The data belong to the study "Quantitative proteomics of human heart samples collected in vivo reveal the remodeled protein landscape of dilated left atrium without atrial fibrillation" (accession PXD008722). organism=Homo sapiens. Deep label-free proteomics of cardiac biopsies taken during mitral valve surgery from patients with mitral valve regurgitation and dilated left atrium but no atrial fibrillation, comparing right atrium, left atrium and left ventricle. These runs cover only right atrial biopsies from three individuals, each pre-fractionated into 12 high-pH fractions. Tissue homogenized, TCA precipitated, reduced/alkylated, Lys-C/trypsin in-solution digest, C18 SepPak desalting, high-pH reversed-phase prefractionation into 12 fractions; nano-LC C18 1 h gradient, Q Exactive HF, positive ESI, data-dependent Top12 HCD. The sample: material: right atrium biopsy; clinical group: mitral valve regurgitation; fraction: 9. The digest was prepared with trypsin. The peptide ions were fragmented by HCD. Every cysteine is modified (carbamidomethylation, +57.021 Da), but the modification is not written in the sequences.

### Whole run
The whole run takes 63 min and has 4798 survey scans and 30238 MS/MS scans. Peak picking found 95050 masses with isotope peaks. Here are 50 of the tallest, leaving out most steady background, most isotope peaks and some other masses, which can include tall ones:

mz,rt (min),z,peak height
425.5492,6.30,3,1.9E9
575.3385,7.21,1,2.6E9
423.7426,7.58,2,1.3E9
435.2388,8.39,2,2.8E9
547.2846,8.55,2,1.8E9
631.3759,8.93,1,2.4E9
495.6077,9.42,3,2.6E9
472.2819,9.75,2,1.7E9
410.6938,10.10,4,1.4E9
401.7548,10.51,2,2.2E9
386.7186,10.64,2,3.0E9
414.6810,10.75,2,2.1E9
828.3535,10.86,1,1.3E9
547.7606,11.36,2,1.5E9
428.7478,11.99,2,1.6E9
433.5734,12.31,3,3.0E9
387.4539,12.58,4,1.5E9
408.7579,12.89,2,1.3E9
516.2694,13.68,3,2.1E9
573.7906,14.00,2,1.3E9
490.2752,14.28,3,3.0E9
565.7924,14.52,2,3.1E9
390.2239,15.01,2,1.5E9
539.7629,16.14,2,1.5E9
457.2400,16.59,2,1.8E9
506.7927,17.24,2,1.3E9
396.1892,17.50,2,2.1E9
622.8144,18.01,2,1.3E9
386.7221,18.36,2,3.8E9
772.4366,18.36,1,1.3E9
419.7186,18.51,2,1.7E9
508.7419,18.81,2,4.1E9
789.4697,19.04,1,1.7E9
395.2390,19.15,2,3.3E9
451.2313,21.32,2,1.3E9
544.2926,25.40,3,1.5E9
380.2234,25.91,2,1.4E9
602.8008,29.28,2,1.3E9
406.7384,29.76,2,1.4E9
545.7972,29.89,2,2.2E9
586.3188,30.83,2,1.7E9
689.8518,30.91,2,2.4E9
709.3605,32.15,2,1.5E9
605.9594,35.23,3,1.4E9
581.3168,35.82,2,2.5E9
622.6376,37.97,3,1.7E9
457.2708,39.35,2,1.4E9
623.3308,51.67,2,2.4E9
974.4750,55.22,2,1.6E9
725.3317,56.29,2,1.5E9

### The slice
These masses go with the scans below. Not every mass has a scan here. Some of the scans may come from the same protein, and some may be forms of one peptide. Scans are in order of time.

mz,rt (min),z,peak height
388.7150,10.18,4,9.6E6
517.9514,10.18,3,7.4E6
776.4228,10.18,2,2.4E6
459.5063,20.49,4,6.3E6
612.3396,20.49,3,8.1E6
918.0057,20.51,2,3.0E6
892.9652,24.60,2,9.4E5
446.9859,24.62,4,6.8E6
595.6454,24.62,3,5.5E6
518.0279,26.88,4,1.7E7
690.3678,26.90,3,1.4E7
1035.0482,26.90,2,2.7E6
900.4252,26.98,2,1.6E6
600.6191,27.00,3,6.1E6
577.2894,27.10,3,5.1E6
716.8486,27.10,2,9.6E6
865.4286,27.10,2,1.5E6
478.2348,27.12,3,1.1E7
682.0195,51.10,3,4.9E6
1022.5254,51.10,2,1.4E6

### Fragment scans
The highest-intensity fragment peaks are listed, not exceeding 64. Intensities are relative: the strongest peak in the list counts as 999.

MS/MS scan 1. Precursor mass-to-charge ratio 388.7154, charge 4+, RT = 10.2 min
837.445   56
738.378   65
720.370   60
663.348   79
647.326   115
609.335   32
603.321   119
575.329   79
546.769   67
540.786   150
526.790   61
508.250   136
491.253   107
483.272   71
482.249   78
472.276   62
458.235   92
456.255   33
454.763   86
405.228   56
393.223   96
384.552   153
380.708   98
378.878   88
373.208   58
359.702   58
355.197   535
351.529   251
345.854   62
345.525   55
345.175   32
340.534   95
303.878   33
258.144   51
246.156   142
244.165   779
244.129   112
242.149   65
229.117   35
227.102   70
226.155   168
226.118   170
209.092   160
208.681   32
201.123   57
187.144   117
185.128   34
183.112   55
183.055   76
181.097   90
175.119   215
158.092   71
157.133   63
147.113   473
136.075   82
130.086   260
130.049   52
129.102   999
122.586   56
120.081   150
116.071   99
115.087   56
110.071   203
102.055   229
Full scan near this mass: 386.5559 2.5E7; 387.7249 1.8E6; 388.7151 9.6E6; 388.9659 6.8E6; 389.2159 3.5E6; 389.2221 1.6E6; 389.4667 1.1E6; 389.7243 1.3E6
Assignment: DKTLEHKEVVEPK [0.99]
From: Microtubule-associated protein 1A (MAP1A, P78559)
Matched peaks: Imm-E = 102.055, Imm-H = 110.071, y2++ = 122.586, y1-H2O+ = 129.102, y1-NH3+ = 130.086, y1+ = 147.113, b2-H2O+ = 226.118, y2-H2O+ = 226.155, b2-NH3+ = 227.102, b2+ = 244.129, y2+ = 244.165, b3+ = 345.175, y3-H2O+ = 355.197, y3+ = 373.208, y4+ = 472.276, b8-H2O++ = 482.249, y8++ = 483.272, b8++ = 491.253, b9++ = 540.786

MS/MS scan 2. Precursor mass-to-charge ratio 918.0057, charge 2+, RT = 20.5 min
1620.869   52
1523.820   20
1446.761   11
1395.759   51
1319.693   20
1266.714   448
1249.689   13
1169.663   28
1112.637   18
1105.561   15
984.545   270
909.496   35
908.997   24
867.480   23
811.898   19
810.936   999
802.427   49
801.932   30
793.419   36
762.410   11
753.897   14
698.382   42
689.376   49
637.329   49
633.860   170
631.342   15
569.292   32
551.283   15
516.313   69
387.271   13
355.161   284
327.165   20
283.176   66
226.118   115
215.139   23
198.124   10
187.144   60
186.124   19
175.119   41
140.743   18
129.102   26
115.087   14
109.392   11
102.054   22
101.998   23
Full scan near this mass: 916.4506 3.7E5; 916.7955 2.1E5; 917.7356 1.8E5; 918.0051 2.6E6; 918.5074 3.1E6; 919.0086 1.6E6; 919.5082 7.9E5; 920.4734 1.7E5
Assignment: TLPQEPGKPQKDEVLR [0.99]
From: Microtubule-associated protein 1A (MAP1A, P78559)
Matched peaks: Imm-E = 102.054, y1+ = 175.119, GK internal = 186.124, a2+ = 187.144, PQ-CO internal = 198.124, b2+ = 215.139, PQ internal = 226.118, PGK internal = 283.176, PQE internal = 355.161, y3+ = 387.271, y4+ = 516.313, b5-H2O+ = 551.283, b5+ = 569.292, y5+ = 631.342, y11++ = 633.860, PQEPGK internal = 637.329, y12-H2O++ = 689.376, y12++ = 698.382, y13-NH3++ = 753.897, y13++ = 762.410, y14-H2O++ = 801.932, y14-NH3++ = 802.427, y14++ = 810.936, y15++ = 867.480, parent-H2O++ = 908.997, parent-NH3++ = 909.496, y8+ = 984.545, y9+ = 1112.637, y10+ = 1169.663, y11-NH3+ = 1249.689, y11+ = 1266.714, b12+ = 1319.693, y12+ = 1395.759, y13+ = 1523.820, y14+ = 1620.869

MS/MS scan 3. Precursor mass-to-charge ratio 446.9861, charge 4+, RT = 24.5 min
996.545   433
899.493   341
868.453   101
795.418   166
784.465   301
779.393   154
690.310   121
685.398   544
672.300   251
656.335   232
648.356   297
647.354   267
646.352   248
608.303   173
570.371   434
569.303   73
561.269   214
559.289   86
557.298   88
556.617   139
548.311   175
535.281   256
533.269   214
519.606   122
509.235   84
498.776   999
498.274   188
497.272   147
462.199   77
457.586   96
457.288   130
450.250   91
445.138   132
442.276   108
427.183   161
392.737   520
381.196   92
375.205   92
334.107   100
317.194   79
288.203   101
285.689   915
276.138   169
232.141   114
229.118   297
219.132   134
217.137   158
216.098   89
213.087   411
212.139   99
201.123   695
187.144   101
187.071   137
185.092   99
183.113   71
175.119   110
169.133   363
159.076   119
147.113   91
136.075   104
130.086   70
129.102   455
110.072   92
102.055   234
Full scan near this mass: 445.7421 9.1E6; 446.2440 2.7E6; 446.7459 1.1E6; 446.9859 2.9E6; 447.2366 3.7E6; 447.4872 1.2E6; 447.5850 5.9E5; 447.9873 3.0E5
Assignment: VEGEM[Oxidation]KVPDVDIRGPK [0.99]
From: Neuroblast differentiation-associated protein AHNAK (AHNAK, Q09666)
Matched peaks: Imm-E = 102.055, y1-H2O+ = 129.102, y1-NH3+ = 130.086, y1+ = 147.113, EG-CO internal = 159.076, PD-CO internal = 185.092, EG internal = 187.071, a2+ = 201.123, PD internal = 213.087, b2+ = 229.118, M[Oxidation]K internal = 276.138, y5++ = 285.689, GEM[Oxidation] internal = 334.107, M[Oxidation]KV internal = 375.205, y7++ = 392.737, PDVD internal = 427.183, y8++ = 450.250, y4+ = 457.288, y12+++ = 457.586, GEM[Oxidation]K internal = 462.199, y9++ = 498.776, y14+++ = 519.606, y10++ = 548.311, y5+ = 570.371, b6-H2O+ = 672.300, y6+ = 685.398, b6+ = 690.310, y7+ = 784.465, y8+ = 899.493, y9+ = 996.545

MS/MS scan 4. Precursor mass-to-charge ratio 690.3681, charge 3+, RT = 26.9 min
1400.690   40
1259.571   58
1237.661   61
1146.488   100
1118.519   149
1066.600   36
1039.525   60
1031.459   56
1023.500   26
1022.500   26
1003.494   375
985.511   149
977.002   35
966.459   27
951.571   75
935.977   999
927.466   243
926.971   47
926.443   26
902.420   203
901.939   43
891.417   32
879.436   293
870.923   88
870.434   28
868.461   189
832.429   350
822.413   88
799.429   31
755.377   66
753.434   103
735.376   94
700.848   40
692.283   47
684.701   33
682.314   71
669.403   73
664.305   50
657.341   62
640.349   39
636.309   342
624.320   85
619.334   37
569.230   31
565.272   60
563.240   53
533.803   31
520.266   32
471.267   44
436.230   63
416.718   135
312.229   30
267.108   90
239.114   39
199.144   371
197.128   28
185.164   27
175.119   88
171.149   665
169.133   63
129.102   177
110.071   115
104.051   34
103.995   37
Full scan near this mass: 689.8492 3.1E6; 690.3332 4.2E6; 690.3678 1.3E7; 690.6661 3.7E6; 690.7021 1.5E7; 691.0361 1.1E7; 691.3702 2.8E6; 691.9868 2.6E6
Assignment: VVLNSRPGKN[Deamidated]GNPVAENFR [0.99]
From: Prostaglandin reductase 2 (PTGR2, Q8N8N7)
Matched peaks: PV-CO internal = 169.133, a2+ = 171.149, y1+ = 175.119, PV internal = 197.128, b2+ = 199.144, b3+ = 312.229, y7++ = 416.718, y3+ = 436.230, LNSR internal = 471.267, b10++ = 533.803, y4+ = 565.272, b12++ = 619.334, y17+++ = 624.320, y5+ = 636.309, y18+++ = 657.341, b6+ = 669.403, y13++ = 700.848, y6+ = 735.376, y15++ = 822.413, y7+ = 832.429, y16-H2O++ = 870.434, y16-NH3++ = 870.923, y16++ = 879.436, y17-H2O++ = 926.971, y17-NH3++ = 927.466, y17++ = 935.977, b9+ = 951.571, y18-NH3++ = 977.002, y18++ = 985.511, y9+ = 1003.494, b10+ = 1066.600, y10+ = 1118.519, b12+ = 1237.661, y13+ = 1400.690

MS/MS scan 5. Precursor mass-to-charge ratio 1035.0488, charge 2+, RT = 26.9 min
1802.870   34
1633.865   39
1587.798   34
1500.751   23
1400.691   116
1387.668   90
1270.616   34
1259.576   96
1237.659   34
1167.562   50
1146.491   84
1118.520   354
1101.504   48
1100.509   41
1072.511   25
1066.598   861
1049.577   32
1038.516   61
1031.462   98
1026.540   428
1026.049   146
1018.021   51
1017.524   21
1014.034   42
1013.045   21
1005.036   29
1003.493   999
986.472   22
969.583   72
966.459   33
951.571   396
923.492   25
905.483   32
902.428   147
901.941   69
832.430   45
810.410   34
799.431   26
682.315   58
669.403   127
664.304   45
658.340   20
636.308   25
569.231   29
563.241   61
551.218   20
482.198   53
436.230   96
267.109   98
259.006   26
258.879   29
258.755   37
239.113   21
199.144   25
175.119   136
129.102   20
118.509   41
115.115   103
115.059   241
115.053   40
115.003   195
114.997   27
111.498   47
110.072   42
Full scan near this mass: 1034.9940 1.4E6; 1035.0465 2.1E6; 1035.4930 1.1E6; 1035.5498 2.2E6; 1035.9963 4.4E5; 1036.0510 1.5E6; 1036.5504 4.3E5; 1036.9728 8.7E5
Same neutral mass as scan 4, in a different charge state and at about the same time. Shared peaks include that scan's b12+, y1+, y3+, y5+, y7+, y9+, y10+ and y13+.
Assignment: VVLNSRPGKN[Deamidated]GNPVAENFR [0.90]
From: Prostaglandin reductase 2 (PTGR2, Q8N8N7)
Matched peaks: y1+ = 175.119, b2+ = 199.144, y3+ = 436.230, y5+ = 636.308, b6+ = 669.403, y7+ = 832.430, b9+ = 951.571, y9-NH3+ = 986.472, y9+ = 1003.493, parent-H2O++ = 1026.049, parent-NH3++ = 1026.540, b10-NH3+ = 1049.577, b10+ = 1066.598, y10-H2O+ = 1100.509, y10-H2O+ isotope = 1101.504, y10+ = 1118.520, b12+ = 1237.659, y13+ = 1400.691, b16+ = 1633.865

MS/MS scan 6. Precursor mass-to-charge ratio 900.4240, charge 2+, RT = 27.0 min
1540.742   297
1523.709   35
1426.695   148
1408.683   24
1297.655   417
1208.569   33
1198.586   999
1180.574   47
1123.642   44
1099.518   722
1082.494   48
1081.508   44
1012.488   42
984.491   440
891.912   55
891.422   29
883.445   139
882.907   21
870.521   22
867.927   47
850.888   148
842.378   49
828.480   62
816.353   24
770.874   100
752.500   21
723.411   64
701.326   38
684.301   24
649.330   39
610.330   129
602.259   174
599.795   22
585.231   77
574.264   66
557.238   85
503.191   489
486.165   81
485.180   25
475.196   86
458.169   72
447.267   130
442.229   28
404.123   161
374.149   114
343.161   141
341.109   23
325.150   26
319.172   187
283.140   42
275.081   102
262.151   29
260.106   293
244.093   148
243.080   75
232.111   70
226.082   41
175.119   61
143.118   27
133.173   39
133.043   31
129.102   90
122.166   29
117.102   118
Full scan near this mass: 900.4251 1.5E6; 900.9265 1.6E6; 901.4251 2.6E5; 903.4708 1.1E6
Assignment: VCNEVVDTCLYKGSR [0.99]
From: Protein phosphatase 1A (PPM1A, P35813)
Matched peaks: Imm-C(cam) = 133.043, y1+ = 175.119, NE-H2O internal = 226.082, a2+ = 232.111, NE internal = 244.093, b2+ = 260.106, y2+ = 262.151, CN internal = 275.081, y3+ = 319.172, NEV-H2O internal = 325.150, NEV internal = 343.161, b3+ = 374.149, CNE internal = 404.123, y7++ = 442.229, y4+ = 447.267, a4+ = 475.196, b4-H2O+ = 485.180, b4-NH3+ = 486.165, b4+ = 503.191, a5+ = 574.264, b5-NH3+ = 585.231, y10++ = 599.795, b5+ = 602.259, y5+ = 610.330, y11++ = 649.330, b6-NH3+ = 684.301, b6+ = 701.326, y6+ = 723.411, y13++ = 770.874, b7+ = 816.353, y14-NH3++ = 842.378, y14++ = 850.888, y7+ = 883.445, parent-H2O++ = 891.422, parent-NH3++ = 891.912, y8+ = 984.491, y9-H2O+ = 1081.508, y9-NH3+ = 1082.494, y9+ = 1099.518, y10-H2O+ = 1180.574, y10+ = 1198.586, y11+ = 1297.655, y12-H2O+ = 1408.683, y12+ = 1426.695, y13-NH3+ = 1523.709, y13+ = 1540.742

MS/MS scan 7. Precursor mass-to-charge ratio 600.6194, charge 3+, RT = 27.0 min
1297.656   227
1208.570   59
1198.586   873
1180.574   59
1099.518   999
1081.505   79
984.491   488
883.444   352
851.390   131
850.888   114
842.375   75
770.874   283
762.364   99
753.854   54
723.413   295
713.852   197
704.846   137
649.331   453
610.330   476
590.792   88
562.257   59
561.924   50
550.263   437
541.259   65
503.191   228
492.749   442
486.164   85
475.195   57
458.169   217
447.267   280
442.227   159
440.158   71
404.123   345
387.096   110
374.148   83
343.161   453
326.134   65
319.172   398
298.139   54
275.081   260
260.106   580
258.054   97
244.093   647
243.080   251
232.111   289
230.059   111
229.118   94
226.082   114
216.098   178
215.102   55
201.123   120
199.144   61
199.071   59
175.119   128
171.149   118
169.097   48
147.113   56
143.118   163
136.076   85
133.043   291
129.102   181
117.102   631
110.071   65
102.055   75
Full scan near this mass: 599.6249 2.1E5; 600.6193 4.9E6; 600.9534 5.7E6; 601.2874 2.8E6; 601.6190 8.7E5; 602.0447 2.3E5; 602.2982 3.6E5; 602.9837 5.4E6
The same neutral mass as scan 6, at another charge and at about the same time. Shared peaks include that scan's y7++, y8+, y9+, y10+, y11+, y11++, y13++ and y14++.
Assignment: VCNEVVDTCLYKGSR [0.99]
From: Protein phosphatase 1A (PPM1A, P35813)
Matched peaks: Imm-E = 102.055, Imm-C(cam) = 133.043, Imm-Y = 136.076, VV-CO internal = 171.149, y1+ = 175.119, VV internal = 199.144, EV-CO internal = 201.123, VD internal = 215.102, NE-CO internal = 216.098, NE-H2O internal = 226.082, EV internal = 229.118, a2+ = 232.111, NE internal = 244.093, b2+ = 260.106, CN internal = 275.081, y3+ = 319.172, NEV internal = 343.161, b3+ = 374.148, CNE internal = 404.123, y7++ = 442.227, y4+ = 447.267, a4+ = 475.195, b4-NH3+ = 486.164, y8++ = 492.749, b4+ = 503.191, y9-H2O++ = 541.259, y9++ = 550.263, y10-H2O++ = 590.792, y5+ = 610.330, y11++ = 649.331, y12-H2O++ = 704.846, y12++ = 713.852, y6+ = 723.413, y13-NH3++ = 762.364, y13++ = 770.874, y14-NH3++ = 842.375, y14++ = 850.888, y14++ isotope = 851.390, y7+ = 883.444, y8+ = 984.491, y9-H2O+ = 1081.505, y9+ = 1099.518, y10-H2O+ = 1180.574, y10+ = 1198.586, y11+ = 1297.656

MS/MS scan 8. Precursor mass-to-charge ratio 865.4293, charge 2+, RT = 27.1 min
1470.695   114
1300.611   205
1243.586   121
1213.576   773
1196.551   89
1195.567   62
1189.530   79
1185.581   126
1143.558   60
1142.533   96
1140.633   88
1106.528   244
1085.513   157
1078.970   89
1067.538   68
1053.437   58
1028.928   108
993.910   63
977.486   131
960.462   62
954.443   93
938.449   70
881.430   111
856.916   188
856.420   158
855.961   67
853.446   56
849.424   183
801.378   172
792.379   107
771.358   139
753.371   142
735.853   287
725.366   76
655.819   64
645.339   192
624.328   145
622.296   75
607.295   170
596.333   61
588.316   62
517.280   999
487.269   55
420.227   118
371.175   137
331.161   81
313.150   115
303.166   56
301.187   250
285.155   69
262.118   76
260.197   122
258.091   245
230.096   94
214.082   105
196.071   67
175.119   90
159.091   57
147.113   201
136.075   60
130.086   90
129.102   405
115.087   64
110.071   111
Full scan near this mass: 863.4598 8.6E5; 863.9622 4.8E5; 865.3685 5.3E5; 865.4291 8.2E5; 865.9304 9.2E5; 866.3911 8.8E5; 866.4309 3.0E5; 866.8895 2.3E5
Assignment: KMGLGHEQGFGAPCLK [0.99]
From: Testin (TES, Q9UGI8)
Matched peaks: Imm-H = 110.071, y1-H2O+ = 129.102, y1-NH3+ = 130.086, y1+ = 147.113, PC-CO internal = 230.096, PC internal = 258.091, y2+ = 260.197, GFG internal = 262.118, PCL internal = 371.175, y3+ = 420.227, b5+ = 487.269, y4+ = 517.280, y5+ = 588.316, a6+ = 596.333, b12++ = 607.295, y11++ = 622.296, b6+ = 624.328, y6+ = 645.339, b13++ = 655.819, y14++ = 735.853, b7+ = 753.371, b15++ = 792.379, y15++ = 801.378, y8+ = 849.424, parent-H2O++ = 856.420, parent-NH3++ = 856.916, b8+ = 881.430, b9+ = 938.449, y9-NH3+ = 960.462, y9+ = 977.486, b10+ = 1085.513, y10+ = 1106.528, b11+ = 1142.533, a12+ = 1185.581, b12-H2O+ = 1195.567, b12-NH3+ = 1196.551, b12+ = 1213.576, y11+ = 1243.586, y12+ = 1300.611

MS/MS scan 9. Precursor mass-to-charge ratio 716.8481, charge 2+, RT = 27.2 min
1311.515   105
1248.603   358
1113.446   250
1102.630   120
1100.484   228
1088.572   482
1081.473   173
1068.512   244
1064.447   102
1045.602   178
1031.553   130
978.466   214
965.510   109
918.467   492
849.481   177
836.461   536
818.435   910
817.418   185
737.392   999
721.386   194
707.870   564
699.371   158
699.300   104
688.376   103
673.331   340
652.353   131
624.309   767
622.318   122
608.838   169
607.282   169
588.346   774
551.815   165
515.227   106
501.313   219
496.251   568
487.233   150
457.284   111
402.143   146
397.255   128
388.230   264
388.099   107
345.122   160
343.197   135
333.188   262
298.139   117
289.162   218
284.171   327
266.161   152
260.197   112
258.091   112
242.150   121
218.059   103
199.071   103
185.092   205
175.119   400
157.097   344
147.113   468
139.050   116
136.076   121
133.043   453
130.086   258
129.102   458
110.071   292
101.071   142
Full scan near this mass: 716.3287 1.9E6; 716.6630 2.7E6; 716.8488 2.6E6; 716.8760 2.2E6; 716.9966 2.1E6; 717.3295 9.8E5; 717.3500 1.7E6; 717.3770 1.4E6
Assignment: SPCGLTEQYLHK [0.99]
From: Microtubule-associated protein 1A (MAP1A, P78559)
Matched peaks: Imm-Q = 101.071, Imm-H = 110.071, y1-H2O+ = 129.102, y1-NH3+ = 130.086, Imm-C(cam) = 133.043, Imm-Y = 136.076, y1+ = 147.113, a2+ = 157.097, b2+ = 185.092, y2-H2O+ = 266.161, y2+ = 284.171, b3+ = 345.122, y3+ = 397.255, b4+ = 402.143, a5+ = 487.233, b5+ = 515.227, y11++ = 673.331, y5+ = 688.376, y6+ = 817.418, y7+ = 918.467, y8+ = 1031.553, y9+ = 1088.572, y10+ = 1248.603

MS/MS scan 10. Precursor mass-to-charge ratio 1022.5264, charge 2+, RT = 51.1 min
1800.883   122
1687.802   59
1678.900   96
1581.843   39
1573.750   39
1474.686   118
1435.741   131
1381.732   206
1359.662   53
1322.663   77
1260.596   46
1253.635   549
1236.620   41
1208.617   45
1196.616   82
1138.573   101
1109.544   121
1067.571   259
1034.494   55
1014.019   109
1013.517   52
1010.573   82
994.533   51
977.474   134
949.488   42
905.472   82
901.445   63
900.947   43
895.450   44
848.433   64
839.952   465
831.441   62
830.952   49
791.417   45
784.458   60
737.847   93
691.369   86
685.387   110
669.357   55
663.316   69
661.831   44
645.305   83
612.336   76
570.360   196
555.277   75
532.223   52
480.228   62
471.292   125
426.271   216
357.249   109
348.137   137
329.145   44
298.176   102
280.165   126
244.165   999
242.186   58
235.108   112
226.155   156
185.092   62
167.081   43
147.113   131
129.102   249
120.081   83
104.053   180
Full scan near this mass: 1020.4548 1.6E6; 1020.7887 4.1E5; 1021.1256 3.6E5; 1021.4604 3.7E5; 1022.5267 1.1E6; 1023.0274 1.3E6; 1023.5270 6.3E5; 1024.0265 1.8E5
Assignment: FSMPSLKGEGPEVDVNLPK [0.99]
From: Neuroblast differentiation-associated protein AHNAK (AHNAK, Q09666)
Matched peaks: Imm-M = 104.053, Imm-F = 120.081, y1-H2O+ = 129.102, y1+ = 147.113, PS-H2O internal = 167.081, PS internal = 185.092, y2-H2O+ = 226.155, b2+ = 235.108, LK internal = 242.186, y2+ = 244.165, PSL-H2O internal = 280.165, PSL internal = 298.176, DVN internal = 329.145, b3-H2O+ = 348.137, y3+ = 357.249, PSLK internal = 426.271, y4+ = 471.292, b5-H2O+ = 532.223, y5+ = 570.360, PSLKGE internal = 612.336, b6-H2O+ = 645.305, b6+ = 663.316, y6+ = 685.387, y13++ = 691.369, b14++ = 737.847, y7+ = 784.458, b7+ = 791.417, y16-H2O++ = 830.952, y16-NH3++ = 831.441, y16++ = 839.952, b8+ = 848.433, b17++ = 900.947, b17++ isotope = 901.445, y17++ = 905.472, b9+ = 977.474, parent-H2O++ = 1013.517, parent-NH3++ = 1014.019, b10+ = 1034.494, y10+ = 1067.571, y11+ = 1196.616, y12-NH3+ = 1236.620, y12+ = 1253.635, b12+ = 1260.596, b13+ = 1359.662, y13+ = 1381.732, b14+ = 1474.686, b15+ = 1573.750, y15+ = 1581.843, y16+ = 1678.900, b16+ = 1687.802, b17+ = 1800.883

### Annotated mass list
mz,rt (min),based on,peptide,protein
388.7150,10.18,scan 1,DKTLEHKEVVEPK,MAP1A
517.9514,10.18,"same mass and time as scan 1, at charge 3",DKTLEHKEVVEPK,MAP1A
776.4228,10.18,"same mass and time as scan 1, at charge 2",DKTLEHKEVVEPK,MAP1A
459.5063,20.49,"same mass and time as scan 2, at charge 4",TLPQEPGKPQKDEVLR,MAP1A
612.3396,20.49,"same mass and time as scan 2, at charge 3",TLPQEPGKPQKDEVLR,MAP1A
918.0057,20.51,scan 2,TLPQEPGKPQKDEVLR,MAP1A
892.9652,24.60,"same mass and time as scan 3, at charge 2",VEGEM[Oxidation]KVPDVDIRGPK,AHNAK
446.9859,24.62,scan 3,VEGEM[Oxidation]KVPDVDIRGPK,AHNAK
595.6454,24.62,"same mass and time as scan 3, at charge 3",VEGEM[Oxidation]KVPDVDIRGPK,AHNAK
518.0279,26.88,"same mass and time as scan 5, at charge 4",VVLNSRPGKN[Deamidated]GNPVAENFR,PTGR2
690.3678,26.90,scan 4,VVLNSRPGKN[Deamidated]GNPVAENFR,PTGR2
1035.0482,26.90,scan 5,VVLNSRPGKN[Deamidated]GNPVAENFR,PTGR2
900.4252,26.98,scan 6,VCNEVVDTCLYKGSR,PPM1A
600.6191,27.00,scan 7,VCNEVVDTCLYKGSR,PPM1A
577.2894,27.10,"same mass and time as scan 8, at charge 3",KMGLGHEQGFGAPCLK,TES
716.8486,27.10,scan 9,SPCGLTEQYLHK,MAP1A
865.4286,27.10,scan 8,KMGLGHEQGFGAPCLK,TES
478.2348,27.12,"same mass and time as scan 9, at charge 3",SPCGLTEQYLHK,MAP1A
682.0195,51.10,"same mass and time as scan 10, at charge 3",FSMPSLKGEGPEVDVNLPK,AHNAK
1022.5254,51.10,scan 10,FSMPSLKGEGPEVDVNLPK,AHNAK

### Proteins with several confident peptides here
- Scans 1, 2 and 9: 3 peptides of Microtubule-associated protein 1A (MAP1A, P78559). These scans cover residues 1124-1139, 1172-1183 and 1371-1383 of its 2803 residues.
- Scans 3 and 10: 2 peptides of Neuroblast differentiation-associated protein AHNAK (AHNAK, Q09666). These scans cover residues 1134-1152 and 2209-2224 of its 5890 residues.